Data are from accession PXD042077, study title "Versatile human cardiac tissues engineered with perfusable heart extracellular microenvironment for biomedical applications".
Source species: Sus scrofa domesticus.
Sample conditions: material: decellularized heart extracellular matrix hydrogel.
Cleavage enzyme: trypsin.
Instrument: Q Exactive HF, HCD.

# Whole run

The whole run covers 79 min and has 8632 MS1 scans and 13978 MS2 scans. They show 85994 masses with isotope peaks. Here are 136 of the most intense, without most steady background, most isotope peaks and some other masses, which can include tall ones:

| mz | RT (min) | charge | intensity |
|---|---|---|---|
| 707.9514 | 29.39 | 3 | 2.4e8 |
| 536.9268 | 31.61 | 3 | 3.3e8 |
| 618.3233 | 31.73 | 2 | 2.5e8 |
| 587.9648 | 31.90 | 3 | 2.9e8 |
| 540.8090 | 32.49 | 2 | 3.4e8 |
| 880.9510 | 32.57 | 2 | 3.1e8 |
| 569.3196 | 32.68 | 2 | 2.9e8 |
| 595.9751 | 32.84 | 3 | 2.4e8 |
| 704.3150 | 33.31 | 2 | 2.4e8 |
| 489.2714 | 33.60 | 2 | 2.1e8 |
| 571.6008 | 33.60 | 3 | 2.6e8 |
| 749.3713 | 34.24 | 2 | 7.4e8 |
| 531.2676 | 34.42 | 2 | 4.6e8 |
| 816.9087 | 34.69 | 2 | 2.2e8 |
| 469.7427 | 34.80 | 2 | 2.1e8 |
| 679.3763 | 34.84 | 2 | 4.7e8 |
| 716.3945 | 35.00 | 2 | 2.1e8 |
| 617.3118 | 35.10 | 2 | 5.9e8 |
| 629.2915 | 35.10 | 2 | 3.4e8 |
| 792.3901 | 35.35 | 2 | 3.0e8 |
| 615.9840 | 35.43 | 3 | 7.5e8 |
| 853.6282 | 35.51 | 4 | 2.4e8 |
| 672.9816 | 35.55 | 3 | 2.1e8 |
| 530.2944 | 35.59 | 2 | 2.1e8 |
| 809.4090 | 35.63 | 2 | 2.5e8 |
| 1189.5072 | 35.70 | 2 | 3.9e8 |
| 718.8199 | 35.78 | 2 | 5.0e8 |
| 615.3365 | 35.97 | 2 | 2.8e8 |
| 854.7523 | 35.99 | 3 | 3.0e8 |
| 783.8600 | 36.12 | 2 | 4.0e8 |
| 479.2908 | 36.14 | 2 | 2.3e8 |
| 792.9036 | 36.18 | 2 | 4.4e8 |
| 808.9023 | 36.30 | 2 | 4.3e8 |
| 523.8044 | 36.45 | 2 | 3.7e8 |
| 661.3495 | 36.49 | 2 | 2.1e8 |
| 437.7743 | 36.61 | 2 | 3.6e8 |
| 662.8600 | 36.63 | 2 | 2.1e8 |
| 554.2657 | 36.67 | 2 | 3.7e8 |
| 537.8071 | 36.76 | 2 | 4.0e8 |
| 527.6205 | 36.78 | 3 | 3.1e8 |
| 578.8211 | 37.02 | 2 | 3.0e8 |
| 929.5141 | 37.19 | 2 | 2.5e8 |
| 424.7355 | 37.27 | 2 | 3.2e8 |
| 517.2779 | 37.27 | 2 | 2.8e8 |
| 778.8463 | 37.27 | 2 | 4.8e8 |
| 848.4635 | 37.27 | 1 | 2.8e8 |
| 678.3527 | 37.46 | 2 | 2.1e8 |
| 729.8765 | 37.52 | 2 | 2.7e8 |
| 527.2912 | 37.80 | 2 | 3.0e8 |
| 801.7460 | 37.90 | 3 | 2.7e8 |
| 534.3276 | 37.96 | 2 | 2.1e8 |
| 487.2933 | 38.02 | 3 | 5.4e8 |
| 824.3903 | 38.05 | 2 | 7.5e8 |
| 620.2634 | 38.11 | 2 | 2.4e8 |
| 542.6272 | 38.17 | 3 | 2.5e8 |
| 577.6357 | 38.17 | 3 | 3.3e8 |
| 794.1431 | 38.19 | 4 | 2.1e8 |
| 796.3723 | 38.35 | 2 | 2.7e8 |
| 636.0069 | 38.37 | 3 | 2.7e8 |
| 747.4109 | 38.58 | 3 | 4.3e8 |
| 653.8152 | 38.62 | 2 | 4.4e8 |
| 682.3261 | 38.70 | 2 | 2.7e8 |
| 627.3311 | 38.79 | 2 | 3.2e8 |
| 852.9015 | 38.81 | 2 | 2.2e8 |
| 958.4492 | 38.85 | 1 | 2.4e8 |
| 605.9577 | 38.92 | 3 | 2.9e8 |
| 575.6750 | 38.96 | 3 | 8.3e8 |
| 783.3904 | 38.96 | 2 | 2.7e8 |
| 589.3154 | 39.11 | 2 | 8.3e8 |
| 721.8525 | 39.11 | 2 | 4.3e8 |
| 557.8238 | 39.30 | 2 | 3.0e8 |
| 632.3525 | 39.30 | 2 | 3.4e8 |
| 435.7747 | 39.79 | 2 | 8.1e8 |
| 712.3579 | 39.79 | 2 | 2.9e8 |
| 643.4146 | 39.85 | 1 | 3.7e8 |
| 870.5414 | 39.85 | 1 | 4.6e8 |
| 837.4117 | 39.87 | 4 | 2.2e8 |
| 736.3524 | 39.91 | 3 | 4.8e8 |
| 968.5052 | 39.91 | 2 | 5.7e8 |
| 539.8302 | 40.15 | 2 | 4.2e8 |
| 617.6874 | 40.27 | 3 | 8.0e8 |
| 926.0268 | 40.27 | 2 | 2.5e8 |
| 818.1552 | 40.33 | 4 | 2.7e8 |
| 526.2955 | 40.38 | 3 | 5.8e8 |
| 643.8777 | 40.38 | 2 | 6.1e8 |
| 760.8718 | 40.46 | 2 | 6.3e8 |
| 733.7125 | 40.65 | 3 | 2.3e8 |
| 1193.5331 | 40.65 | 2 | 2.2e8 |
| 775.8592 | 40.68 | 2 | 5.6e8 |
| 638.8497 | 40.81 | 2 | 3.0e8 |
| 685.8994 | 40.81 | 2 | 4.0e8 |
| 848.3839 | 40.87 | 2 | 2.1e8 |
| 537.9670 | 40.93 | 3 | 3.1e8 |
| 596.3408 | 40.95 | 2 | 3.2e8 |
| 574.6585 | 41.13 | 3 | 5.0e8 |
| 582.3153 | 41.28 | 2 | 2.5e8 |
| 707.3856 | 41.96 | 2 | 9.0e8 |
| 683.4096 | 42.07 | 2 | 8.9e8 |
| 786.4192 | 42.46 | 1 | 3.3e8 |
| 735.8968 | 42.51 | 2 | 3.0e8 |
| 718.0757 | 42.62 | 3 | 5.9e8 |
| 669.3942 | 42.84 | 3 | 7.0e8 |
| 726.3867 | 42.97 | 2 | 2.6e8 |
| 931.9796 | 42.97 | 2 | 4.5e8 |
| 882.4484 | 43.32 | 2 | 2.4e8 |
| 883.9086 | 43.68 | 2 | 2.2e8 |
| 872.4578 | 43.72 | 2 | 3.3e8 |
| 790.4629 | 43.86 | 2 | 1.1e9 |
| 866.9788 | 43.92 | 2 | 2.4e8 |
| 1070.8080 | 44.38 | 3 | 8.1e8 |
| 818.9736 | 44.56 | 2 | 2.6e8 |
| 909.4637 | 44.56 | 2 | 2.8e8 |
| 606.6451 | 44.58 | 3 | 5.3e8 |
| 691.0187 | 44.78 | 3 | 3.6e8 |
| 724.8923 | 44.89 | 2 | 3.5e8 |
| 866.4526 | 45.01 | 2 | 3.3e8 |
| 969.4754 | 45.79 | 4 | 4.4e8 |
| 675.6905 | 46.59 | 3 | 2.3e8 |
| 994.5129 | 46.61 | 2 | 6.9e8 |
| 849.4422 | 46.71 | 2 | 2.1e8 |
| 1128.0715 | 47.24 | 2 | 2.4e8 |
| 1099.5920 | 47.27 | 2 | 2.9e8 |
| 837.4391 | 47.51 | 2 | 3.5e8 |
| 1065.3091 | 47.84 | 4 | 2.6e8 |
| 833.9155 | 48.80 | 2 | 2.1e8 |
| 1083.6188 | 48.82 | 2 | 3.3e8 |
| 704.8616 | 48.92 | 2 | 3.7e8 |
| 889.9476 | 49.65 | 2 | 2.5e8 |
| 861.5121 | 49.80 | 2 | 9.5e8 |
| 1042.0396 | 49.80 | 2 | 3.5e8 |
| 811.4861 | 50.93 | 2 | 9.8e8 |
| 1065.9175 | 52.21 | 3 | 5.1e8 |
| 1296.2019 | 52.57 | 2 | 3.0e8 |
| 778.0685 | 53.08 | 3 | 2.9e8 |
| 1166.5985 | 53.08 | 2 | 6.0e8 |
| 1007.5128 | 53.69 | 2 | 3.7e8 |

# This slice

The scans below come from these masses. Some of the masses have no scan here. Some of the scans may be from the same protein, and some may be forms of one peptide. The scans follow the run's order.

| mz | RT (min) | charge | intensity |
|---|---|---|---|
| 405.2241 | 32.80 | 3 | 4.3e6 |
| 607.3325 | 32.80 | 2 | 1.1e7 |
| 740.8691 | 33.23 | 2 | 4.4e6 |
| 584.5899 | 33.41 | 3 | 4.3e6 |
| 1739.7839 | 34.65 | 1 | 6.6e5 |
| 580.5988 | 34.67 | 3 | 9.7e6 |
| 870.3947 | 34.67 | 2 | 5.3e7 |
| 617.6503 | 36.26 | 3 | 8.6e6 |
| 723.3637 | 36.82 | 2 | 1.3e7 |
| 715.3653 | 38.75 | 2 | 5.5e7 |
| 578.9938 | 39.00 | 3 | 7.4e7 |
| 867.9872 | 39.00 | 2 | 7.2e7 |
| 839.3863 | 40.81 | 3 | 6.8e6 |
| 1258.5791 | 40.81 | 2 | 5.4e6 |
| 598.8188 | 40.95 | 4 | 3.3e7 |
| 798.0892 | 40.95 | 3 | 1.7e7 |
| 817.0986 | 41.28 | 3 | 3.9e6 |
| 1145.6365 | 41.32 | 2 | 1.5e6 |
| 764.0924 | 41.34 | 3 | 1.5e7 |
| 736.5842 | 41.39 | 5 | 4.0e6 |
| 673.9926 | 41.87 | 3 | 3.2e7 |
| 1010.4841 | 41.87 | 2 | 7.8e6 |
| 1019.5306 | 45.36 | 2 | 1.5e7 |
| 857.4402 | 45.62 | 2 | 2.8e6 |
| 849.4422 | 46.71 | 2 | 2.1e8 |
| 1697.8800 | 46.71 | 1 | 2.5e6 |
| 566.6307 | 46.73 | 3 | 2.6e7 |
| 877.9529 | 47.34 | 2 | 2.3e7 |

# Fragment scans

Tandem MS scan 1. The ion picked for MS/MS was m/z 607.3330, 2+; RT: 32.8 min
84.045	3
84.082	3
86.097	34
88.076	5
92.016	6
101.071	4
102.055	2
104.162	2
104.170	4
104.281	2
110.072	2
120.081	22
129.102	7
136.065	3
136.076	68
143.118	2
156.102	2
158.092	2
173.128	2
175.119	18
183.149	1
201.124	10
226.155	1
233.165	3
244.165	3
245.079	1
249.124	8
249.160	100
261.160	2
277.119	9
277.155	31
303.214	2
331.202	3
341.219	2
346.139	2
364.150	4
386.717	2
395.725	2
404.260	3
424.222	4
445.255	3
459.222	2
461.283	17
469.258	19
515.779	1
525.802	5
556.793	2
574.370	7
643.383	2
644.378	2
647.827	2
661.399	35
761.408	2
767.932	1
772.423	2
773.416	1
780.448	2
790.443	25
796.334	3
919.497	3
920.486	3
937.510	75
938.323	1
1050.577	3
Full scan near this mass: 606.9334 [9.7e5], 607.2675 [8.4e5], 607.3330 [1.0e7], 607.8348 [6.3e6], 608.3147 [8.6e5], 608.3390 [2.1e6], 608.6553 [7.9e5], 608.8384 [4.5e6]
Possible peptides:
- YIFESIGTKR (prob. 99%)
Source protein: Myosin-binding protein C, cardiac-type (A0A8D0VYE9)
Marked peaks:
84.045	3	immonium E-H2O
84.082	3	immonium K-NH3
86.097	34	immonium L/I
88.076	5	?
92.016	6	?
101.071	4	?
102.055	2	immonium E
104.162	2	?
104.170	4	?
104.281	2	?
110.072	2	?
120.081	22	immonium F
129.102	7	?
136.065	3	?
136.076	68	immonium Y
143.118	2	?
156.102	2	?
158.092	2	y1-NH3
173.128	2	SI-CO internal
175.119	18	y1
183.149	1	?
201.124	10	SI internal
226.155	1	?
233.165	3	IF-CO internal
244.165	3	?
245.079	1	?
249.124	8	FE-CO internal
249.160	100	a2
261.160	2	IF internal
277.119	9	FE internal
277.155	31	b2
303.214	2	y2
331.202	3	y6(2+)
341.219	2	?
346.139	2	FES-H2O internal
364.150	4	FES internal
386.717	2	y7-H2O(2+)
395.725	2	y7(2+)
404.260	3	y3
424.222	4	b3
445.255	3	?
459.222	2	?
461.283	17	y4
469.258	19	y8(2+)
515.779	1	?
525.802	5	y9(2+)
556.793	2	?
574.370	7	y5
643.383	2	y6-H2O
644.378	2	y6-NH3
647.827	2	?
661.399	35	y6
761.408	2	?
767.932	1	?
772.423	2	?
773.416	1	y7-NH3
780.448	2	?
790.443	25	y7
796.334	3	?
919.497	3	y8-H2O
920.486	3	y8-NH3
937.510	75	y8
938.323	1	?
1050.577	3	?

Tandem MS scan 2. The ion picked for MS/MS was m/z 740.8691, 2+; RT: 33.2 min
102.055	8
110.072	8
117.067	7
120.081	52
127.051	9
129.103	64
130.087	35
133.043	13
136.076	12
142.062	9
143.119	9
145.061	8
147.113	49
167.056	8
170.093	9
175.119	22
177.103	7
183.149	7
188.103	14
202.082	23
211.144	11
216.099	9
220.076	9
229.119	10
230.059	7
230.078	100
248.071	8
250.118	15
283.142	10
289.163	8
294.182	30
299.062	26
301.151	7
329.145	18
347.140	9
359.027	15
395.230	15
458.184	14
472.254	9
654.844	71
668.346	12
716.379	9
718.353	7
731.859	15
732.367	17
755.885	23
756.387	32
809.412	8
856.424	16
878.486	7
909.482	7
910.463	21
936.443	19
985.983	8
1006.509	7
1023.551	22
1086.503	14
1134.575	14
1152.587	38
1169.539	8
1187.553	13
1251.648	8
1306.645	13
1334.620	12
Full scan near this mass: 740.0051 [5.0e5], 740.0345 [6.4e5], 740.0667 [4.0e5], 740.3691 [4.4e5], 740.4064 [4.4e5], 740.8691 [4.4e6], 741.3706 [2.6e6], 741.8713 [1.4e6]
Possible peptides:
- [Carbamidomethyl]-DGVELTREETFK (prob. 85%)
Source protein: Myosin-binding protein C, cardiac-type (A0A8D0VYE9)
Marked peaks:
102.055	8	immonium E
110.072	8	?
117.067	7	?
120.081	52	immonium F
127.051	9	?
129.103	64	y1-H2O
130.087	35	y1-NH3
133.043	13	?
136.076	12	?
142.062	9	?
143.119	9	?
145.061	8	a1
147.113	49	y1
167.056	8	?
170.093	9	?
175.119	22	?
177.103	7	?
183.149	7	?
188.103	14	?
202.082	23	a2
211.144	11	?
216.099	9	?
220.076	9	?
229.119	10	VE internal
230.059	7	?
230.078	100	b2
248.071	8	?
250.118	15	?
283.142	10	?
289.163	8	?
294.182	30	y2
299.062	26	?
301.151	7	a3
329.145	18	b3
347.140	9	?
359.027	15	?
395.230	15	y3
458.184	14	b4
472.254	9	?
654.844	71	y11(2+)
668.346	12	?
716.379	9	?
718.353	7	?
731.859	15	parent-H2O(2+)
732.367	17	parent-H2O(2+) iso1
755.885	23	?
756.387	32	?
809.412	8	y6
856.424	16	?
878.486	7	?
909.482	7	?
910.463	21	y7
936.443	19	?
985.983	8	?
1006.509	7	y8-NH3
1023.551	22	y8
1086.503	14	b9
1134.575	14	y9-H2O
1152.587	38	y9
1169.539	8	b10-H2O
1187.553	13	b10
1251.648	8	y10
1306.645	13	?
1334.620	12	b11

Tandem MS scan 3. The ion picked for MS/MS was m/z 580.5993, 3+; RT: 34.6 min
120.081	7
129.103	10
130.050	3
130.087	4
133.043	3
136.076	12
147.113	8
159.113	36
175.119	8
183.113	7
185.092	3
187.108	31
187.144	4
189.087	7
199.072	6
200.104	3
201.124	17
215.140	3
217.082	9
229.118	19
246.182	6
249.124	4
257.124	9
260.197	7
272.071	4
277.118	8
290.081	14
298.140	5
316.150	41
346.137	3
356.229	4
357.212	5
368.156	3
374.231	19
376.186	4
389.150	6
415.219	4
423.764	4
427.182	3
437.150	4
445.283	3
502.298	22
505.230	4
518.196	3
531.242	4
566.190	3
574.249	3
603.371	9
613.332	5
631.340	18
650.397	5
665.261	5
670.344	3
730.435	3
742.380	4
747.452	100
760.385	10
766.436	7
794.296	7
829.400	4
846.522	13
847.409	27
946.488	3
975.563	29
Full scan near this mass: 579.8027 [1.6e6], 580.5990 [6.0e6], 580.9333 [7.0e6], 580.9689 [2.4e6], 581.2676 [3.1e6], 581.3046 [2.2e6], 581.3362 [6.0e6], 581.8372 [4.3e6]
Possible peptides:
- VEFEC[Carbamidomethyl]EVSEEGAQVK (prob. 99%)
Source protein: Myosin-binding protein C, cardiac-type (A0A8D0VYE9)
Marked peaks:
120.081	7	immonium F
129.103	10	y1-H2O
130.050	3	?
130.087	4	y1-NH3
133.043	3	immonium C(cam)
136.076	12	?
147.113	8	y1
159.113	36	?
175.119	8	?
183.113	7	?
185.092	3	?
187.108	31	?
187.144	4	?
189.087	7	?
199.072	6	?
200.104	3	?
201.124	17	a2
215.140	3	?
217.082	9	?
229.118	19	b2
246.182	6	y2
249.124	4	?
257.124	9	GAQ internal
260.197	7	?
272.071	4	?
277.118	8	?
290.081	14	?
298.140	5	EVS-H2O internal
316.150	41	EVS internal
346.137	3	?
356.229	4	y3-H2O
357.212	5	y3-NH3
368.156	3	?
374.231	19	?
376.186	4	b3
389.150	6	C[Carbamidomethyl]EV internal
415.219	4	?
423.764	4	?
427.182	3	?
437.150	4	FEC[Carbamidomethyl] internal
445.283	3	?
502.298	22	y5
505.230	4	b4
518.196	3	EC[Carbamidomethyl]EV internal
531.242	4	?
566.190	3	EFEC[Carbamidomethyl] internal
574.249	3	?
603.371	9	?
613.332	5	y6-H2O
631.340	18	y6
650.397	5	?
665.261	5	b5
670.344	3	?
730.435	3	?
742.380	4	y7-H2O
747.452	100	?
760.385	10	y7
766.436	7	?
794.296	7	b6
829.400	4	y8-H2O
846.522	13	?
847.409	27	y8
946.488	3	y9
975.563	29	?

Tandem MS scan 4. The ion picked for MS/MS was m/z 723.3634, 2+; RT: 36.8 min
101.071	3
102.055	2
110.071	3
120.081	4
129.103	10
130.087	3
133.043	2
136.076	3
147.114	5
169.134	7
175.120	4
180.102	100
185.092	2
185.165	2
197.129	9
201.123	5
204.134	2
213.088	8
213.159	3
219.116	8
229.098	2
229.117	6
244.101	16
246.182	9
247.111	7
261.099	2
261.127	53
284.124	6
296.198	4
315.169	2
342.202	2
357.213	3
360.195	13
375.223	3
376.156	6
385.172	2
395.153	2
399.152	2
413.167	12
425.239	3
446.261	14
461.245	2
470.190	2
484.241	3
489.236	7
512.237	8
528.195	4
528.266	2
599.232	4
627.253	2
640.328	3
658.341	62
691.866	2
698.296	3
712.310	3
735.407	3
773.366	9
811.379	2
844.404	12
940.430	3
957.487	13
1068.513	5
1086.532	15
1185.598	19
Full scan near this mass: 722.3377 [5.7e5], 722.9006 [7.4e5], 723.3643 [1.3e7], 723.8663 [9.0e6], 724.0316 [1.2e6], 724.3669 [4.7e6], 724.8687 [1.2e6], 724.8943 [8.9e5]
Possible peptides:
- LM[Oxidation]VELADPDAEVK (prob. 99%)
Source protein: Myosin-binding protein C, cardiac-type (A0A8D0VYE9)
Marked peaks:
101.071	3	?
102.055	2	immonium E
110.071	3	?
120.081	4	?
129.103	10	y1-H2O
130.087	3	y1-NH3
133.043	2	?
136.076	3	?
147.114	5	y1
169.134	7	?
175.120	4	?
180.102	100	?
185.092	2	DP-CO internal
185.165	2	?
197.129	9	b2-CH4SO
201.123	5	VE-CO internal
204.134	2	?
213.088	8	DP internal
213.159	3	?
219.116	8	M[Oxidation]V-CO internal
229.098	2	?
229.117	6	VE internal
244.101	16	?
246.182	9	y2
247.111	7	M[Oxidation]V internal
261.099	2	?
261.127	53	b2
284.124	6	ADP internal
296.198	4	b3-CH4SO
315.169	2	?
342.202	2	VEL internal
357.213	3	y3-H2O
360.195	13	b3
375.223	3	y3
376.156	6	M[Oxidation]VE internal
385.172	2	?
395.153	2	?
399.152	2	ADPD internal
413.167	12	PDAE internal
425.239	3	b4-CH4SO
446.261	14	y4
461.245	2	a4
470.190	2	?
484.241	3	?
489.236	7	b4
512.237	8	PDAEV internal
528.195	4	?
528.266	2	?
599.232	4	?
627.253	2	?
640.328	3	y6-H2O
658.341	62	y6
691.866	2	?
698.296	3	?
712.310	3	?
735.407	3	?
773.366	9	y7
811.379	2	?
844.404	12	y8
940.430	3	?
957.487	13	y9
1068.513	5	y10-H2O
1086.532	15	y10
1185.598	19	y11

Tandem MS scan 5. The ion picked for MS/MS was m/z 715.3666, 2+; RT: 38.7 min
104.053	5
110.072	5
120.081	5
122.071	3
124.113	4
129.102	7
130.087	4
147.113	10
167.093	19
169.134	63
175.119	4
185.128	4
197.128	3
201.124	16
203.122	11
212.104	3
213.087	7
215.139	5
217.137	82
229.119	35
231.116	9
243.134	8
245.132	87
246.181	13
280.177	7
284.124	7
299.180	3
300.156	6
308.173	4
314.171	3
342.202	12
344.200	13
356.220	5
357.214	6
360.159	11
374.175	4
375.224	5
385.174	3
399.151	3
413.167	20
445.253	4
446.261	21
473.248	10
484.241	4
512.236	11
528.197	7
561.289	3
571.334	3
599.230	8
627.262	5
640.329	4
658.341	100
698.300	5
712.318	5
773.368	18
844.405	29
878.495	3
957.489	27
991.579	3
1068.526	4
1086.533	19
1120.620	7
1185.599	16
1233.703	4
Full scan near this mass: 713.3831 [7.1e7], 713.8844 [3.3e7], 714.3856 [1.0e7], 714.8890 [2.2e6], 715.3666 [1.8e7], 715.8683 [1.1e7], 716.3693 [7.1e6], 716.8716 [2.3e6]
Relative to scan 4, this peptide measures about 15.99 Da lighter. Recurring here: that scan's y3, y4, y6, y7, y8, y9, y10 and y11. Moved by the same mass: that scan's b2 to 245.132, b3 to 344.200, b4 to 473.248.
Possible peptides:
- LMVELADPDAEVK (prob. 99%)
Source protein: Myosin-binding protein C, cardiac-type (A0A8D0VYE9)
Marked peaks:
104.053	5	immonium M
110.072	5	?
120.081	5	?
122.071	3	?
124.113	4	?
129.102	7	y1-H2O
130.087	4	y1-NH3
147.113	10	y1
167.093	19	?
169.134	63	?
175.119	4	?
185.128	4	LA internal
197.128	3	?
201.124	16	VE-CO internal
203.122	11	MV-CO internal
212.104	3	?
213.087	7	DP internal
215.139	5	EL-CO internal
217.137	82	a2
229.119	35	VE internal
231.116	9	MV internal
243.134	8	EL internal
245.132	87	b2
246.181	13	y2
280.177	7	?
284.124	7	ADP internal
299.180	3	?
300.156	6	LAD internal
308.173	4	?
314.171	3	ELA internal
342.202	12	VEL internal
344.200	13	b3
356.220	5	?
357.214	6	y3-H2O
360.159	11	MVE internal
374.175	4	?
375.224	5	y3
385.174	3	?
399.151	3	ADPD internal
413.167	20	PDAE internal
445.253	4	?
446.261	21	y4
473.248	10	b4
484.241	4	?
512.236	11	PDAEV internal
528.197	7	?
561.289	3	y5
571.334	3	?
599.230	8	?
627.262	5	?
640.329	4	y6-H2O
658.341	100	y6
698.300	5	?
712.318	5	?
773.368	18	y7
844.405	29	y8
878.495	3	?
957.489	27	y9
991.579	3	?
1068.526	4	y10-H2O
1086.533	19	y10
1120.620	7	?
1185.599	16	y11
1233.703	4	?

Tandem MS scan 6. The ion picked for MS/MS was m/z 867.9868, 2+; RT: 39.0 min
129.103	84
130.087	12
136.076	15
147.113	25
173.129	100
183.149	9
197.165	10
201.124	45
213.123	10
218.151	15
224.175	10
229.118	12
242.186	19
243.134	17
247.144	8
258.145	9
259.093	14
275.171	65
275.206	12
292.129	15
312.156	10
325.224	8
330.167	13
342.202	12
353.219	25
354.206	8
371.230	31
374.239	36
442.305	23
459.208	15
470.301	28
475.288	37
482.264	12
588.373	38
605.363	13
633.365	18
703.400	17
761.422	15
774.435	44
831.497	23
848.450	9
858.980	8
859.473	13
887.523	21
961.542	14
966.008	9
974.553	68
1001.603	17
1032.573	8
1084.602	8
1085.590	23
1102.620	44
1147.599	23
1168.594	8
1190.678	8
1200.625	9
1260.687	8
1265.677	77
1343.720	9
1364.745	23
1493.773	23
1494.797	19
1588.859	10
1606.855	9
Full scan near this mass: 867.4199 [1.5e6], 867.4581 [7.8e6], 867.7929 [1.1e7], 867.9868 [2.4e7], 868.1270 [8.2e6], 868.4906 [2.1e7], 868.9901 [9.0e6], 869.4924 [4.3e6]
Possible peptides:
- KLEVYQSIADLTVGAK (prob. 99%)
Source protein: Myosin-binding protein C, cardiac-type (A0A8D0VYE9)
Marked peaks:
129.103	84	y1-H2O
130.087	12	y1-NH3
136.076	15	immonium Y
147.113	25	y1
173.129	100	?
183.149	9	?
197.165	10	?
201.124	45	y2-NH3
213.123	10	?
218.151	15	y2
224.175	10	b2-H2O
229.118	12	EV internal
242.186	19	b2
243.134	17	LE internal
247.144	8	?
258.145	9	y3-NH3
259.093	14	?
275.171	65	y3
275.206	12	?
292.129	15	YQ internal
312.156	10	DLT-H2O internal
325.224	8	?
330.167	13	DLT internal
342.202	12	LEV internal
353.219	25	b3-H2O
354.206	8	b3-NH3
371.230	31	b3
374.239	36	y4
442.305	23	a4
459.208	15	?
470.301	28	b4
475.288	37	y5
482.264	12	?
588.373	38	y6
605.363	13	a5
633.365	18	b5
703.400	17	y7
761.422	15	b6
774.435	44	y8
831.497	23	?
848.450	9	b7
858.980	8	parent-H2O(2+)
859.473	13	parent-NH3(2+)
887.523	21	y9
961.542	14	b8
966.008	9	?
974.553	68	y10
1001.603	17	?
1032.573	8	b9
1084.602	8	y11-H2O
1085.590	23	y11-NH3
1102.620	44	y11
1147.599	23	b10
1168.594	8	?
1190.678	8	?
1200.625	9	?
1260.687	8	b11
1265.677	77	y12
1343.720	9	b12-H2O
1364.745	23	y13
1493.773	23	y14
1494.797	19	?
1588.859	10	b15
1606.855	9	y15

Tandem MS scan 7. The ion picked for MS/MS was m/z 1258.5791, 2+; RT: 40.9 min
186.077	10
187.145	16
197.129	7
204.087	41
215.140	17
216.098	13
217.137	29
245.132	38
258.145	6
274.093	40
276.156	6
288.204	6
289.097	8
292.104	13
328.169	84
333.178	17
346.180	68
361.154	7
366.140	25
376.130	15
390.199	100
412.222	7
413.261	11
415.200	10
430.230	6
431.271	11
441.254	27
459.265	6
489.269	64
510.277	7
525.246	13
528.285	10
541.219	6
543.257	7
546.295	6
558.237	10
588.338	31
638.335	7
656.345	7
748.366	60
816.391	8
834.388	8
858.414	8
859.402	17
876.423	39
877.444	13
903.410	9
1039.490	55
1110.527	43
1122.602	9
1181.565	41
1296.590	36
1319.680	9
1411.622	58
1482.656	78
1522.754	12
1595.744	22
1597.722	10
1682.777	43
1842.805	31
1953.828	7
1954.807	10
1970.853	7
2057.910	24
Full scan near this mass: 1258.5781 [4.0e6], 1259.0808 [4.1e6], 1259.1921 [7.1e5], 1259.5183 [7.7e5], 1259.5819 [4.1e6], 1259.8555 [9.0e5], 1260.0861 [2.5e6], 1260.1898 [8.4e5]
Possible peptides:
- MLTISQC[Carbamidomethyl]SLADDAAYQC[Carbamidomethyl]VVGGEK (prob. 99%)
Source protein: Myosin-binding protein C, cardiac-type (A0A8D0VYE9)
Marked peaks:
186.077	10	?
187.145	16	LT-CO internal
197.129	7	LT-H2O internal
204.087	41	?
215.140	17	LT internal
216.098	13	SQ internal
217.137	29	a2
245.132	38	b2
258.145	6	y2-H2O
274.093	40	?
276.156	6	y2
288.204	6	?
289.097	8	QC[Carbamidomethyl] internal
292.104	13	?
328.169	84	b3-H2O
333.178	17	y3
346.180	68	b3
361.154	7	C[Carbamidomethyl]SL internal
366.140	25	?
376.130	15	SQC[Carbamidomethyl] internal
390.199	100	y4
412.222	7	?
413.261	11	?
415.200	10	?
430.230	6	TISQ internal
431.271	11	a4
441.254	27	b4-H2O
459.265	6	b4
489.269	64	y5
510.277	7	?
525.246	13	?
528.285	10	b5-H2O
541.219	6	?
543.257	7	?
546.295	6	b5
558.237	10	?
588.338	31	y6
638.335	7	?
656.345	7	b6-H2O
748.366	60	y7
816.391	8	?
834.388	8	b7
858.414	8	y8-H2O
859.402	17	y8-NH3
876.423	39	y8
877.444	13	?
903.410	9	b8-H2O
1039.490	55	y9
1110.527	43	y10
1122.602	9	?
1181.565	41	y11
1296.590	36	y12
1319.680	9	?
1411.622	58	y13
1482.656	78	y14
1522.754	12	?
1595.744	22	y15
1597.722	10	?
1682.777	43	y16
1842.805	31	y17
1953.828	7	y18-NH3
1954.807	10	?
1970.853	7	y18
2057.910	24	y19

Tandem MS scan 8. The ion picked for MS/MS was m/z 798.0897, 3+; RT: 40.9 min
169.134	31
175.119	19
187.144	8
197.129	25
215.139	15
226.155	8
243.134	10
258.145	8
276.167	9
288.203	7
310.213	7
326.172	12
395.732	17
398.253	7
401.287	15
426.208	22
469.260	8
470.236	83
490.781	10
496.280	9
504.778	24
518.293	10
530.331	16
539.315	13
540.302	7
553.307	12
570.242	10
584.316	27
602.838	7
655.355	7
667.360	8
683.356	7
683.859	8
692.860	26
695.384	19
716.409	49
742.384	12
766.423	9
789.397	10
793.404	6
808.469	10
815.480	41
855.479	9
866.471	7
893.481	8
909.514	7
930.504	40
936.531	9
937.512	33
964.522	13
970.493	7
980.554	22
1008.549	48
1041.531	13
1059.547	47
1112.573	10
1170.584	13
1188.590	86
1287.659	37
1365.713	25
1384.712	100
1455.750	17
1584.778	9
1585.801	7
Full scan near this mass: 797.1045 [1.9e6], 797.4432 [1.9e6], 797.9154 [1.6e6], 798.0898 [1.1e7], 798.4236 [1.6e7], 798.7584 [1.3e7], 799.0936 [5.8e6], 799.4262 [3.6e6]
Possible peptides:
- TPRDPKLEAPVEEDVWEILR (prob. 99%)
Source protein: Myosin-binding protein C, cardiac-type (A0A8D0VYE9)
Marked peaks:
169.134	31	PV-CO internal
175.119	19	y1
187.144	8	?
197.129	25	PV internal
215.139	15	LE-CO internal
226.155	8	PK internal
243.134	10	LE internal
258.145	8	?
276.167	9	?
288.203	7	y2
310.213	7	?
326.172	12	PVE internal
395.732	17	b7-H2O(2+)
398.253	7	?
401.287	15	y3
426.208	22	?
469.260	8	b8(2+)
470.236	83	b4
490.781	10	?
496.280	9	?
504.778	24	b9(2+)
518.293	10	?
530.331	16	y4
539.315	13	PKLEA internal
540.302	7	?
553.307	12	b10(2+)
570.242	10	PVEED internal
584.316	27	?
602.838	7	b11(2+)
655.355	7	?
667.360	8	b12(2+)
683.356	7	?
683.859	8	y11-H2O(2+)
692.860	26	y11(2+)
695.384	19	b6
716.409	49	y5
742.384	12	?
766.423	9	?
789.397	10	b14(2+)
793.404	6	?
808.469	10	b7
815.480	41	y6
855.479	9	?
866.471	7	?
893.481	8	?
909.514	7	a8
930.504	40	y7
936.531	9	?
937.512	33	b8
964.522	13	?
970.493	7	?
980.554	22	a9
1008.549	48	b9
1041.531	13	y8-H2O
1059.547	47	y8
1112.573	10	?
1170.584	13	y9-H2O
1188.590	86	y9
1287.659	37	y10
1365.713	25	?
1384.712	100	y11
1455.750	17	y12
1584.778	9	?
1585.801	7	?

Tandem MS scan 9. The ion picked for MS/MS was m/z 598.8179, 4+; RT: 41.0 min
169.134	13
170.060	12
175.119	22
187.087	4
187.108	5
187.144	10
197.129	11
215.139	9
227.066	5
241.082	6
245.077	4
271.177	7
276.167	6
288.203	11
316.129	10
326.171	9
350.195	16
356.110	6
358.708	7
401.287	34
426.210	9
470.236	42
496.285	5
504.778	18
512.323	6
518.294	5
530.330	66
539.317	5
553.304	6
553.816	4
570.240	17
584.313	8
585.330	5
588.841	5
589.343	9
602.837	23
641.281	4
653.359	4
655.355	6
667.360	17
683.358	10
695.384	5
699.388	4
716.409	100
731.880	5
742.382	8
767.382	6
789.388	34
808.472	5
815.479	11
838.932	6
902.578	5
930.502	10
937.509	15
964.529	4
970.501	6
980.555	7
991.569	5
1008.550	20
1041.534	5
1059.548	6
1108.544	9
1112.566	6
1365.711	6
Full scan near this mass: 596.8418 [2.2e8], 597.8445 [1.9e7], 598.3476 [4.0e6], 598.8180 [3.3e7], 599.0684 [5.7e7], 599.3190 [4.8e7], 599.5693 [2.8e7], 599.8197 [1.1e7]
The same neutral mass as scan 8, in a different charge state and at about the same time. Shared peaks include scan 8's y1, y2, y3, y4, y5, y6, y7 and y8.
Possible peptides:
- TPRDPKLEAPVEEDVWEILR (prob. 99%)
Source protein: Myosin-binding protein C, cardiac-type (A0A8D0VYE9)
Marked peaks:
169.134	13	PV-CO internal
170.060	12	?
175.119	22	y1
187.087	4	?
187.108	5	?
187.144	10	?
197.129	11	PV internal
215.139	9	?
227.066	5	ED-H2O internal
241.082	6	?
245.077	4	ED internal
271.177	7	y2-NH3
276.167	6	?
288.203	11	y2
316.129	10	WE internal
326.171	9	PVE internal
350.195	16	y5-NH3(2+)
356.110	6	?
358.708	7	y5(2+)
401.287	34	y3
426.210	9	?
470.236	42	b4
496.285	5	?
504.778	18	b9(2+)
512.323	6	y4-H2O
518.294	5	?
530.330	66	y4
539.317	5	PKLEA internal
553.304	6	b10(2+)
553.816	4	?
570.240	17	PVEED internal
584.313	8	?
585.330	5	?
588.841	5	?
589.343	9	?
602.837	23	b11(2+)
641.281	4	?
653.359	4	?
655.355	6	?
667.360	17	b12(2+)
683.358	10	?
695.384	5	b6
699.388	4	y5-NH3
716.409	100	y5
731.880	5	b13(2+)
742.382	8	?
767.382	6	?
789.388	34	b14(2+)
808.472	5	b7
815.479	11	y6
838.932	6	b15(2+)
902.578	5	?
930.502	10	y7
937.509	15	b8
964.529	4	?
970.501	6	?
980.555	7	a9
991.569	5	?
1008.550	20	b9
1041.534	5	y8-H2O
1059.548	6	y8
1108.544	9	?
1112.566	6	?
1365.711	6	?

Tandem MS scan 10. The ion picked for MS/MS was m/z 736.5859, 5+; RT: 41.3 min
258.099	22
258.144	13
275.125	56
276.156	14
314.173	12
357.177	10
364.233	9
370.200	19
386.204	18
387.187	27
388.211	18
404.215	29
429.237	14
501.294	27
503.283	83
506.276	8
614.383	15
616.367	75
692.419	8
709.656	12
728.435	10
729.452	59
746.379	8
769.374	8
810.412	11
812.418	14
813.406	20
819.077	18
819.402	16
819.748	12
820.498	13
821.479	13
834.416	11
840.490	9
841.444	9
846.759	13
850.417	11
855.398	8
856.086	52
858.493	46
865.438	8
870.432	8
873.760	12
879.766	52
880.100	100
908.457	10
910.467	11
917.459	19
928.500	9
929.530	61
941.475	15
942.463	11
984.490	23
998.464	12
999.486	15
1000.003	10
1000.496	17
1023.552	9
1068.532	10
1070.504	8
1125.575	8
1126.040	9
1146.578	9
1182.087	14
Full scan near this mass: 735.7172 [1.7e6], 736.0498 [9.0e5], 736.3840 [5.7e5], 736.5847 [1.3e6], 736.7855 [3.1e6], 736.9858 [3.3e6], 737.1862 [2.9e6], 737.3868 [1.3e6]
Possible peptides:
- HHLIINEATLEDAGHYALHTSGGQALAELIVQEK (prob. 99%)
Source protein: Myosin-binding protein C, cardiac-type (A0A8D0VYE9)
Marked peaks:
258.099	22	?
258.144	13	y2-H2O
275.125	56	b2
276.156	14	y2
314.173	12	LAE internal
357.177	10	INE internal
364.233	9	HLI internal
370.200	19	b3-H2O
386.204	18	y3-H2O
387.187	27	y3-NH3
388.211	18	b3
404.215	29	y3
429.237	14	b7(2+)
501.294	27	b4
503.283	83	y4
506.276	8	b9-H2O(2+)
614.383	15	b5
616.367	75	y5
692.419	8	?
709.656	12	?
728.435	10	?
729.452	59	y6
746.379	8	b20(3+)
769.374	8	?
810.412	11	?
812.418	14	?
813.406	20	b23(3+)
819.077	18	?
819.402	16	?
819.748	12	?
820.498	13	?
821.479	13	?
834.416	11	?
840.490	9	y7-H2O
841.444	9	?
846.759	13	?
850.417	11	?
855.398	8	?
856.086	52	b24(3+)
858.493	46	y7
865.438	8	?
870.432	8	?
873.760	12	?
879.766	52	b25(3+)
880.100	100	b25(3+) iso1
908.457	10	?
910.467	11	?
917.459	19	b26(3+)
928.500	9	b8
929.530	61	y8
941.475	15	y27(3+)
942.463	11	?
984.490	23	y28(3+)
998.464	12	?
999.486	15	?
1000.003	10	b18(2+)
1000.496	17	b18(2+) iso1
1023.552	9	?
1068.532	10	b19(2+)
1070.504	8	?
1125.575	8	?
1126.040	9	?
1146.578	9	?
1182.087	14	b22-H2O(2+)

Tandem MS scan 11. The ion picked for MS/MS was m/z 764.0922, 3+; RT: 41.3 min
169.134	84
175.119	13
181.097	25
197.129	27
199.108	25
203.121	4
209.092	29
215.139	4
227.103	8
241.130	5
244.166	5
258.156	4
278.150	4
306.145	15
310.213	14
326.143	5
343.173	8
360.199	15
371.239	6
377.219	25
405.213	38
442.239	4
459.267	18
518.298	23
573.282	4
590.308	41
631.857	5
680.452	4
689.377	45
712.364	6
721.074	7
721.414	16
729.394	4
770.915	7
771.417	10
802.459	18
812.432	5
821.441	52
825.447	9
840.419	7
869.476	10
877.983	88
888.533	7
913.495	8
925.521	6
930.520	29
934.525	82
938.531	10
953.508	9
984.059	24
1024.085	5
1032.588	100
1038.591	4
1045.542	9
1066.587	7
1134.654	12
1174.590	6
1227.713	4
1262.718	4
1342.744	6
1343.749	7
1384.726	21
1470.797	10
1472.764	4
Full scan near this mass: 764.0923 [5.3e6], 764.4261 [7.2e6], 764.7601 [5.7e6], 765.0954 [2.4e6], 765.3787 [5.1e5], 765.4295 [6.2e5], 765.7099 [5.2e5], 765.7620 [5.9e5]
Possible peptides:
- EPPVLITRPLEDQLVMVGQR (prob. 99%)
Source protein: Myosin-binding protein C, cardiac-type (A0A8D0VYE9)
Marked peaks:
169.134	84	PV-CO internal
175.119	13	y1
181.097	25	?
197.129	27	PV internal
199.108	25	a2
203.121	4	?
209.092	29	b2-H2O
215.139	4	IT internal
227.103	8	b2
241.130	5	?
244.166	5	?
258.156	4	TR internal
278.150	4	?
306.145	15	b3-H2O
310.213	14	PVL internal
326.143	5	?
343.173	8	y3-NH3
360.199	15	y3
371.239	6	ITR internal
377.219	25	?
405.213	38	b4-H2O
442.239	4	y4-NH3
459.267	18	y4
518.298	23	b5-H2O
573.282	4	y5-NH3
590.308	41	y5
631.857	5	?
680.452	4	?
689.377	45	y6
712.364	6	?
721.074	7	y19(3+)
721.414	16	y19(3+) iso1
729.394	4	?
770.915	7	y13(2+)
771.417	10	y13(2+) iso1
802.459	18	y7
812.432	5	y14-H2O(2+)
821.441	52	y14(2+)
825.447	9	?
840.419	7	?
869.476	10	y15-NH3(2+)
877.983	88	y15(2+)
888.533	7	b8-H2O
913.495	8	y8-NH3
925.521	6	y16-H2O(2+)
930.520	29	y8
934.525	82	y16(2+)
938.531	10	?
953.508	9	?
984.059	24	y17(2+)
1024.085	5	?
1032.588	100	y18(2+)
1038.591	4	?
1045.542	9	y9
1066.587	7	?
1134.654	12	?
1174.590	6	y10
1227.713	4	b11-H2O
1262.718	4	?
1342.744	6	b12-H2O
1343.749	7	b12-H2O iso1
1384.726	21	y12
1470.797	10	b13-H2O
1472.764	4	?

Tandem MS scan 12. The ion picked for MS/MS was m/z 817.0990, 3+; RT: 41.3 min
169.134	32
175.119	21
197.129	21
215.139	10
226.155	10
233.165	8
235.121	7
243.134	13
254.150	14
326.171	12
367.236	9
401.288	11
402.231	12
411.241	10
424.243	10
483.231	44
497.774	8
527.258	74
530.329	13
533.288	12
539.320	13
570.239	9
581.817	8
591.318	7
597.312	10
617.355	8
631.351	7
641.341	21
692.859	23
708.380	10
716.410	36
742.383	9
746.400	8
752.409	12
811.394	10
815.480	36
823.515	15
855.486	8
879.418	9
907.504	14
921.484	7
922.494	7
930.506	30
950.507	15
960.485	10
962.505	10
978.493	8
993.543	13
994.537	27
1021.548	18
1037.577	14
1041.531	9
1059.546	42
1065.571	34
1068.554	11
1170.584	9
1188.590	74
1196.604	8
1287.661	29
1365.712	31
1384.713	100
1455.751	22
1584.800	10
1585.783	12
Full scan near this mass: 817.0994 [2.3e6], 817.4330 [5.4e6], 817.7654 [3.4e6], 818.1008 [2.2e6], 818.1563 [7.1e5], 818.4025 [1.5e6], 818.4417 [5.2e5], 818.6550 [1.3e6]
Against scan 8, the neutral mass is about 57.03 Da heavier. Recurring here: scan 8's y6, y7, y8, y9, y10, y11, y11(2+) and y12. Shifted by that mass, divided by the ion's charge: scan 8's b4 to 527.258, b6 to 752.409, b8 to 994.537, b8(2+) to 497.774, b9 to 1065.571.
Possible peptides:
- [Carbamidomethyl]-TPRDPKLEAPVEEDVWEILR (prob. 65%)
Source protein: Myosin-binding protein C, cardiac-type (A0A8D0VYE9), if the peptide is right
Marked peaks:
169.134	32	PV-CO internal
175.119	21	y1
197.129	21	PV internal
215.139	10	LE-CO internal
226.155	10	PK internal
233.165	8	?
235.121	7	?
243.134	13	LE internal
254.150	14	?
326.171	12	PVE internal
367.236	9	?
401.288	11	y3
402.231	12	?
411.241	10	?
424.243	10	b7-H2O(2+)
483.231	44	?
497.774	8	b8(2+)
527.258	74	b4
530.329	13	y4
533.288	12	b9(2+)
539.320	13	PKLEA internal
570.239	9	PVEED internal
581.817	8	b10(2+)
591.318	7	?
597.312	10	?
617.355	8	?
631.351	7	b11(2+)
641.341	21	?
692.859	23	y11(2+)
708.380	10	?
716.410	36	y5
742.383	9	?
746.400	8	?
752.409	12	b6
811.394	10	?
815.480	36	y6
823.515	15	?
855.486	8	?
879.418	9	?
907.504	14	?
921.484	7	?
922.494	7	?
930.506	30	y7
950.507	15	?
960.485	10	b16(2+)
962.505	10	?
978.493	8	?
993.543	13	?
994.537	27	b8
1021.548	18	?
1037.577	14	a9
1041.531	9	y8-H2O
1059.546	42	y8
1065.571	34	b9
1068.554	11	?
1170.584	9	y9-H2O
1188.590	74	y9
1196.604	8	?
1287.661	29	y10
1365.712	31	?
1384.713	100	y11
1455.751	22	y12
1584.800	10	y13
1585.783	12	?

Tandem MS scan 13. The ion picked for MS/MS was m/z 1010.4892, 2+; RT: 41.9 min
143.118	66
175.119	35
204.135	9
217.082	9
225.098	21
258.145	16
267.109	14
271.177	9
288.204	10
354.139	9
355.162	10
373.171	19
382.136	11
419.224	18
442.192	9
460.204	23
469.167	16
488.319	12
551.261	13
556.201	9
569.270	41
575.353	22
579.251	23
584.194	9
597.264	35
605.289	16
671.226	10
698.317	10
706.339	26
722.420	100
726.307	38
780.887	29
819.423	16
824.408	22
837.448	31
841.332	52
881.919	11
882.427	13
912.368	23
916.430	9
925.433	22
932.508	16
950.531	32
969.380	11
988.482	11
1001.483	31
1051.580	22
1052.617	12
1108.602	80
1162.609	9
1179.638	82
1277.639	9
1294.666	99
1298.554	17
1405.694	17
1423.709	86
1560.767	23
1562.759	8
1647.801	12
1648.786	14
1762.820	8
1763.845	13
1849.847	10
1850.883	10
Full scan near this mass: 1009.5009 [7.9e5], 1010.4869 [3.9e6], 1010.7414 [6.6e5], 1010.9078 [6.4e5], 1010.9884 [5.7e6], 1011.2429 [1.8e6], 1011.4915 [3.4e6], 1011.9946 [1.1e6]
Possible peptides:
- [Carbamidomethyl]-ISDSHEDAGTLDFSSLLR (prob. 90%)
Source protein: Myosin-binding protein C, cardiac-type (A0A8D0VYE9)
Marked peaks:
143.118	66	a1
175.119	35	y1
204.135	9	?
217.082	9	?
225.098	21	SH internal
258.145	16	b2
267.109	14	HE internal
271.177	9	y2-NH3
288.204	10	y2
354.139	9	SHE internal
355.162	10	b3-H2O
373.171	19	b3
382.136	11	HED internal
419.224	18	?
442.192	9	b4-H2O
460.204	23	b4
469.167	16	DSHE internal
488.319	12	y4
551.261	13	?
556.201	9	?
569.270	41	a5
575.353	22	y5
579.251	23	b5-H2O
584.194	9	?
597.264	35	b5
605.289	16	?
671.226	10	?
698.317	10	?
706.339	26	?
722.420	100	y6
726.307	38	b6
780.887	29	y14(2+)
819.423	16	?
824.408	22	y15(2+)
837.448	31	y7
841.332	52	b7
881.919	11	y16(2+)
882.427	13	y16(2+) iso1
912.368	23	b8
916.430	9	y17-H2O(2+)
925.433	22	y17(2+)
932.508	16	?
950.531	32	y8
969.380	11	?
988.482	11	?
1001.483	31	parent-H2O(2+)
1051.580	22	y9
1052.617	12	?
1108.602	80	y10
1162.609	9	y11-NH3
1179.638	82	y11
1277.639	9	y12-NH3
1294.666	99	y12
1298.554	17	b12
1405.694	17	y13-H2O
1423.709	86	y13
1560.767	23	y14
1562.759	8	?
1647.801	12	y15
1648.786	14	?
1762.820	8	y16
1763.845	13	?
1849.847	10	y17
1850.883	10	?

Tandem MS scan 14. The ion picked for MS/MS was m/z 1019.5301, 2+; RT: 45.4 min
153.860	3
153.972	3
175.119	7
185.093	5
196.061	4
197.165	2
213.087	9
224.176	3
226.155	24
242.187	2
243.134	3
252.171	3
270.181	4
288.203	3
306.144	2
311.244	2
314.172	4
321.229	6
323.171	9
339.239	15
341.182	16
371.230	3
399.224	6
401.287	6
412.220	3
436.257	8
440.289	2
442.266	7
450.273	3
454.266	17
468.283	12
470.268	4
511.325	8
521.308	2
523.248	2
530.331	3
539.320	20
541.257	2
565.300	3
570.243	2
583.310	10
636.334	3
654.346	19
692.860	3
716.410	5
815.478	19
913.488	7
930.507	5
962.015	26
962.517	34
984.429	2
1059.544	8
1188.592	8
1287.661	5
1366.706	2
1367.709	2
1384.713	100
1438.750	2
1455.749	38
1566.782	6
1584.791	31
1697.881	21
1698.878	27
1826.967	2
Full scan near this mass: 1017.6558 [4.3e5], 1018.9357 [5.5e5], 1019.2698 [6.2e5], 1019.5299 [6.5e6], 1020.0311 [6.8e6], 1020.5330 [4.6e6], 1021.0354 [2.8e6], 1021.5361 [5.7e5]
Relative to scan 9, this peptide measures about 354.20 Da lighter. The peaks in common include scan 9's y1, y2, y3, y4, y5, y6, y7 and y8. Moved by the same mass: that scan's b6 to 341.182 (b3 here), b7 to 454.266 (b4 here), b8 to 583.310 (b5 here), b9 to 654.346 (b6 here).
Possible peptides:
- DPKLEAPVEEDVWEILR (prob. 99%)
Source protein: Myosin-binding protein C, cardiac-type (A0A8D0VYE9)
Marked peaks:
153.860	3	?
153.972	3	?
175.119	7	y1
185.093	5	a2
196.061	4	?
197.165	2	?
213.087	9	b2
224.176	3	?
226.155	24	PK internal
242.187	2	KL internal
243.134	3	LE internal
252.171	3	?
270.181	4	?
288.203	3	y2
306.144	2	?
311.244	2	?
314.172	4	LEA internal
321.229	6	?
323.171	9	b3-H2O
339.239	15	PKL internal
341.182	16	b3
371.230	3	KLE internal
399.224	6	?
401.287	6	y3
412.220	3	?
436.257	8	b4-H2O
440.289	2	?
442.266	7	KLEA internal
450.273	3	?
454.266	17	b4
468.283	12	PKLE internal
470.268	4	?
511.325	8	?
521.308	2	?
523.248	2	?
530.331	3	y4
539.320	20	PKLEA internal
541.257	2	?
565.300	3	b5-H2O
570.243	2	PVEED internal
583.310	10	b5
636.334	3	b6-H2O
654.346	19	b6
692.860	3	y11(2+)
716.410	5	y5
815.478	19	y6
913.488	7	y15(2+)
930.507	5	y7
962.015	26	y16(2+)
962.517	34	y16(2+) iso1
984.429	2	?
1059.544	8	y8
1188.592	8	y9
1287.661	5	y10
1366.706	2	y11-H2O
1367.709	2	y11-H2O iso1
1384.713	100	y11
1438.750	2	?
1455.749	38	y12
1566.782	6	y13-H2O
1584.791	31	y13
1697.881	21	y14
1698.878	27	y14 iso1
1826.967	2	?

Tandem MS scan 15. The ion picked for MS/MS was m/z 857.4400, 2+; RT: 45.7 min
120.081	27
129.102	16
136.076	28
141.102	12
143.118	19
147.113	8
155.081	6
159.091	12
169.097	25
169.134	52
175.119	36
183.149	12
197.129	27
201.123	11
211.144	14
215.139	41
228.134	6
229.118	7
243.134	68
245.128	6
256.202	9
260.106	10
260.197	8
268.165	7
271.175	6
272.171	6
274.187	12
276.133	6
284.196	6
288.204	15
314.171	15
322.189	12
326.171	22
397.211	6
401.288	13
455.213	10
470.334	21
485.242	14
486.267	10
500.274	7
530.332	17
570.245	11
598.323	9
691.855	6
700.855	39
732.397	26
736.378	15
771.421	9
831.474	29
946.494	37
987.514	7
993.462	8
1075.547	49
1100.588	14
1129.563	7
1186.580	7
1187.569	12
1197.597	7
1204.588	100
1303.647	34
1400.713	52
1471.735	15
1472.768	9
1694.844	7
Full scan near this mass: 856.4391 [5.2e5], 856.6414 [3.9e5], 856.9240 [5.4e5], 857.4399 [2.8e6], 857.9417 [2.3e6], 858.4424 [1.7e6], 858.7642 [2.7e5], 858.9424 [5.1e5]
Compared with scan 14, this peptide measures about 324.18 Da lighter. The peaks in common include scan 14's y1, y2, y3 and y4.
Possible peptides:
- LEAPVEEDVW[Oxidation]EILR (prob. 90%)
Source protein: Myosin-binding protein C, cardiac-type (A0A8D0VYE9)
Marked peaks:
120.081	27	?
129.102	16	?
136.076	28	?
141.102	12	AP-CO internal
143.118	19	?
147.113	8	?
155.081	6	?
159.091	12	immonium W
169.097	25	AP internal
169.134	52	PV-CO internal
175.119	36	y1
183.149	12	?
197.129	27	PV internal
201.123	11	VE-CO internal
211.144	14	?
215.139	41	a2
228.134	6	?
229.118	7	VE internal
243.134	68	b2
245.128	6	?
256.202	9	?
260.106	10	?
260.197	8	?
268.165	7	APV internal
271.175	6	y2-NH3
272.171	6	?
274.187	12	?
276.133	6	?
284.196	6	?
288.204	15	y2
314.171	15	b3
322.189	12	?
326.171	22	PVE internal
397.211	6	EAPV internal
401.288	13	y3
455.213	10	PVEE internal
470.334	21	?
485.242	14	?
486.267	10	?
500.274	7	?
530.332	17	y4
570.245	11	PVEED internal
598.323	9	?
691.855	6	y11-H2O(2+)
700.855	39	y11(2+)
732.397	26	y5
736.378	15	y12(2+)
771.421	9	?
831.474	29	y6
946.494	37	y7
987.514	7	?
993.462	8	?
1075.547	49	y8
1100.588	14	?
1129.563	7	?
1186.580	7	y9-H2O
1187.569	12	y9-NH3
1197.597	7	?
1204.588	100	y9
1303.647	34	y10
1400.713	52	y11
1471.735	15	y12
1472.768	9	?
1694.844	7	?

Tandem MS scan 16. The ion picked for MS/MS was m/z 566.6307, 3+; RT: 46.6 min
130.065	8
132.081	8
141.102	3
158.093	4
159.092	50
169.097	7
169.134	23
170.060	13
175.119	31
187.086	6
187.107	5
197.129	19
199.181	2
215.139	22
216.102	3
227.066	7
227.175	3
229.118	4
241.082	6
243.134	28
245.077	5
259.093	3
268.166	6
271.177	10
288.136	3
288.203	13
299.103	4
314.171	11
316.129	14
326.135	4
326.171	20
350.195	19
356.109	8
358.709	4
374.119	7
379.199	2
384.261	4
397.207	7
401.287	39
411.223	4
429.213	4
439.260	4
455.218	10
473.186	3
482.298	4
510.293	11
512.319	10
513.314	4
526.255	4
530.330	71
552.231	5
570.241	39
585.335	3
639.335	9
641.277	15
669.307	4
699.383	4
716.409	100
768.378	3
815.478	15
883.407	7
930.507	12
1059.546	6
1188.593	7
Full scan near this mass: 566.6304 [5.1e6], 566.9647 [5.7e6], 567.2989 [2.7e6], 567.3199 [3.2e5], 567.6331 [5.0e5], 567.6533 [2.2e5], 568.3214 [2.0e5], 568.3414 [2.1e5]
Compared with scan 15, this peptide measures about 16.00 Da lighter. Shared peaks include that scan's b2, b3, y1, y2, y3 and y4. Moved by the same mass: that scan's y5 to 716.409, y6 to 815.478, y7 to 930.507, y8 to 1059.546, y9 to 1188.593.
Possible peptides:
- LEAPVEEDVWEILR (prob. 99%)
Source protein: Myosin-binding protein C, cardiac-type (A0A8D0VYE9)
Marked peaks:
130.065	8	?
132.081	8	?
141.102	3	AP-CO internal
158.093	4	y1-NH3
159.092	50	immonium W
169.097	7	AP internal
169.134	23	PV-CO internal
170.060	13	?
175.119	31	y1
187.086	6	?
187.107	5	?
197.129	19	PV internal
199.181	2	IL-CO internal
215.139	22	a2
216.102	3	?
227.066	7	ED-H2O internal
227.175	3	IL internal
229.118	4	VE internal
241.082	6	EE-H2O internal
243.134	28	b2
245.077	5	ED internal
259.093	3	EE internal
268.166	6	APV internal
271.177	10	y2-NH3
288.136	3	WE-CO internal
288.203	13	y2
299.103	4	?
314.171	11	b3
316.129	14	WE internal
326.135	4	?
326.171	20	PVE internal
350.195	19	y5-NH3(2+)
356.109	8	EED-H2O internal
358.709	4	y5(2+)
374.119	7	EED internal
379.199	2	?
384.261	4	y3-NH3
397.207	7	EAPV internal
401.287	39	y3
411.223	4	b4
429.213	4	WEI internal
439.260	4	?
455.218	10	?
473.186	3	VEED internal
482.298	4	a5
510.293	11	b5
512.319	10	y4-H2O
513.314	4	?
526.255	4	?
530.330	71	y4
552.231	5	?
570.241	39	PVEED internal
585.335	3	?
639.335	9	b6
641.277	15	?
669.307	4	PVEEDV internal
699.383	4	y5-NH3
716.409	100	y5
768.378	3	b7
815.478	15	y6
883.407	7	b8
930.507	12	y7
1059.546	6	y8
1188.593	7	y9

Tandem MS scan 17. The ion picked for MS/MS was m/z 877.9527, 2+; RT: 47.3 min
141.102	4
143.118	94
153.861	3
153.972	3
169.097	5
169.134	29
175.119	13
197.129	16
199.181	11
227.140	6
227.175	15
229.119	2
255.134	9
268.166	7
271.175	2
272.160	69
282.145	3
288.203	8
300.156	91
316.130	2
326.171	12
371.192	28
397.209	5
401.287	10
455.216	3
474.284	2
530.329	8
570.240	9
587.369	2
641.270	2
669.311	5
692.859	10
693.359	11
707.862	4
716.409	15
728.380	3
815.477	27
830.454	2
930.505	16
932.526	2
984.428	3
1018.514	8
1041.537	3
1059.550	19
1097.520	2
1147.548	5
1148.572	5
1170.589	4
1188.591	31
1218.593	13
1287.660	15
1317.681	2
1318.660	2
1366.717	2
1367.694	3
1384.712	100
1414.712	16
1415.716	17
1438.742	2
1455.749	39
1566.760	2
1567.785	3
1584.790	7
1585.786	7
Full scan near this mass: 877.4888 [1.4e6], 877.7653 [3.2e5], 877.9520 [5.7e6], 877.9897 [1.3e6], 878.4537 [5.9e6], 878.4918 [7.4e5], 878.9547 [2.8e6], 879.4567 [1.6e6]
Relative to scan 16, the neutral mass is about 57.02 Da heavier. The peaks in common include scan 16's y2, y3, y4, y5, y6, y7, y8 and y9. Moved by the same mass: scan 16's b2 to 300.156, b3 to 371.192.
Possible peptides:
- [Carbamidomethyl]-LEAPVEEDVWEILR (prob. 75%)
Source protein: Myosin-binding protein C, cardiac-type (A0A8D0VYE9), if the peptide is right
Marked peaks:
141.102	4	AP-CO internal
143.118	94	a1
153.861	3	?
153.972	3	?
169.097	5	AP internal
169.134	29	PV-CO internal
175.119	13	y1
197.129	16	PV internal
199.181	11	IL-CO internal
227.140	6	?
227.175	15	IL internal
229.119	2	VE internal
255.134	9	?
268.166	7	APV internal
271.175	2	y2-NH3
272.160	69	a2
282.145	3	b2-H2O
288.203	8	y2
300.156	91	b2
316.130	2	WE internal
326.171	12	PVE internal
371.192	28	b3
397.209	5	EAPV internal
401.287	10	y3
455.216	3	PVEE internal
474.284	2	?
530.329	8	y4
570.240	9	PVEED internal
587.369	2	?
641.270	2	?
669.311	5	PVEEDV internal
692.859	10	y11(2+)
693.359	11	y11(2+) iso1
707.862	4	?
716.409	15	y5
728.380	3	y12(2+)
815.477	27	y6
830.454	2	?
930.505	16	y7
932.526	2	?
984.428	3	?
1018.514	8	?
1041.537	3	y8-H2O
1059.550	19	y8
1097.520	2	?
1147.548	5	?
1148.572	5	?
1170.589	4	y9-H2O
1188.591	31	y9
1218.593	13	?
1287.660	15	y10
1317.681	2	?
1318.660	2	?
1366.717	2	?
1367.694	3	y11-NH3
1384.712	100	y11
1414.712	16	?
1415.716	17	?
1438.742	2	?
1455.749	39	y12
1566.760	2	?
1567.785	3	?
1584.790	7	y13
1585.786	7	y13 iso1

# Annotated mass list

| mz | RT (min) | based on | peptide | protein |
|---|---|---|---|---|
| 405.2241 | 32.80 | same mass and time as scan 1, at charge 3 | YIFESIGTKR | Myosin-binding protein C, cardiac-type (A0A8D0VYE9) |
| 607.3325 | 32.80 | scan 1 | YIFESIGTKR | Myosin-binding protein C, cardiac-type (A0A8D0VYE9) |
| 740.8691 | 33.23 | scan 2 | [Carbamidomethyl]-DGVELTREETFK | Myosin-binding protein C, cardiac-type (A0A8D0VYE9) |
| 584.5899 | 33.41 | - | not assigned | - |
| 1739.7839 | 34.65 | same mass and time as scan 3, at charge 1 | VEFEC[Carbamidomethyl]EVSEEGAQVK | Myosin-binding protein C, cardiac-type (A0A8D0VYE9) |
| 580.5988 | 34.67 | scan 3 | VEFEC[Carbamidomethyl]EVSEEGAQVK | Myosin-binding protein C, cardiac-type (A0A8D0VYE9) |
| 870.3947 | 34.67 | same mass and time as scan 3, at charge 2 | VEFEC[Carbamidomethyl]EVSEEGAQVK | Myosin-binding protein C, cardiac-type (A0A8D0VYE9) |
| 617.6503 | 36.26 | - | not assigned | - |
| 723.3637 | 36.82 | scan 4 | LM[Oxidation]VELADPDAEVK | Myosin-binding protein C, cardiac-type (A0A8D0VYE9) |
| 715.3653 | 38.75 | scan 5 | LMVELADPDAEVK | Myosin-binding protein C, cardiac-type (A0A8D0VYE9) |
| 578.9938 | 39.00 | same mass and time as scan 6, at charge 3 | KLEVYQSIADLTVGAK | Myosin-binding protein C, cardiac-type (A0A8D0VYE9) |
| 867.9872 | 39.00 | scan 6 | KLEVYQSIADLTVGAK | Myosin-binding protein C, cardiac-type (A0A8D0VYE9) |
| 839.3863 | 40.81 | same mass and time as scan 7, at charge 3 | MLTISQC[Carbamidomethyl]SLADDAAYQC[Carbamidomethyl]VVGGEK | Myosin-binding protein C, cardiac-type (A0A8D0VYE9) |
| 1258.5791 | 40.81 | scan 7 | MLTISQC[Carbamidomethyl]SLADDAAYQC[Carbamidomethyl]VVGGEK | Myosin-binding protein C, cardiac-type (A0A8D0VYE9) |
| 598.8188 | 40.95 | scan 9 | TPRDPKLEAPVEEDVWEILR | Myosin-binding protein C, cardiac-type (A0A8D0VYE9) |
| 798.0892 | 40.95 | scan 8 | TPRDPKLEAPVEEDVWEILR | Myosin-binding protein C, cardiac-type (A0A8D0VYE9) |
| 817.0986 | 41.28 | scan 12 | [Carbamidomethyl]-TPRDPKLEAPVEEDVWEILR (uncertain) | Myosin-binding protein C, cardiac-type (A0A8D0VYE9), if the peptide is right |
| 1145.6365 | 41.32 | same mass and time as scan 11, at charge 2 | EPPVLITRPLEDQLVMVGQR | Myosin-binding protein C, cardiac-type (A0A8D0VYE9) |
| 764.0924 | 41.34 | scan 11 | EPPVLITRPLEDQLVMVGQR | Myosin-binding protein C, cardiac-type (A0A8D0VYE9) |
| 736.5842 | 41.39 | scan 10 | HHLIINEATLEDAGHYALHTSGGQALAELIVQEK | Myosin-binding protein C, cardiac-type (A0A8D0VYE9) |
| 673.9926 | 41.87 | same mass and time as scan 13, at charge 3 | [Carbamidomethyl]-ISDSHEDAGTLDFSSLLR | Myosin-binding protein C, cardiac-type (A0A8D0VYE9) |
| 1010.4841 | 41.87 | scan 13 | [Carbamidomethyl]-ISDSHEDAGTLDFSSLLR | Myosin-binding protein C, cardiac-type (A0A8D0VYE9) |
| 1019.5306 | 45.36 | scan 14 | DPKLEAPVEEDVWEILR | Myosin-binding protein C, cardiac-type (A0A8D0VYE9) |
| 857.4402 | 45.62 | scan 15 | LEAPVEEDVW[Oxidation]EILR | Myosin-binding protein C, cardiac-type (A0A8D0VYE9) |
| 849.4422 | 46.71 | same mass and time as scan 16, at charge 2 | LEAPVEEDVWEILR | Myosin-binding protein C, cardiac-type (A0A8D0VYE9) |
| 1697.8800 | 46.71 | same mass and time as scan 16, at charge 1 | LEAPVEEDVWEILR | Myosin-binding protein C, cardiac-type (A0A8D0VYE9) |
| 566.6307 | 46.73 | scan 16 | LEAPVEEDVWEILR | Myosin-binding protein C, cardiac-type (A0A8D0VYE9) |
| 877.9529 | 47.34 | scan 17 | [Carbamidomethyl]-LEAPVEEDVWEILR (uncertain) | Myosin-binding protein C, cardiac-type (A0A8D0VYE9), if the peptide is right |

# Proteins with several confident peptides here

- Scans 1, 2, 3, 4, 5, 6, 7, 8, 9, 10, 11, 13, 14, 15 and 16: 12 peptides of Myosin-binding protein C, cardiac-type (A0A8D0VYE9). These scans cover residues 355-372, 378-397, 454-466, 562-594, 603-637, 641-652 and 662-711 of its 1457 residues. Scans 12 and 17 may belong here too.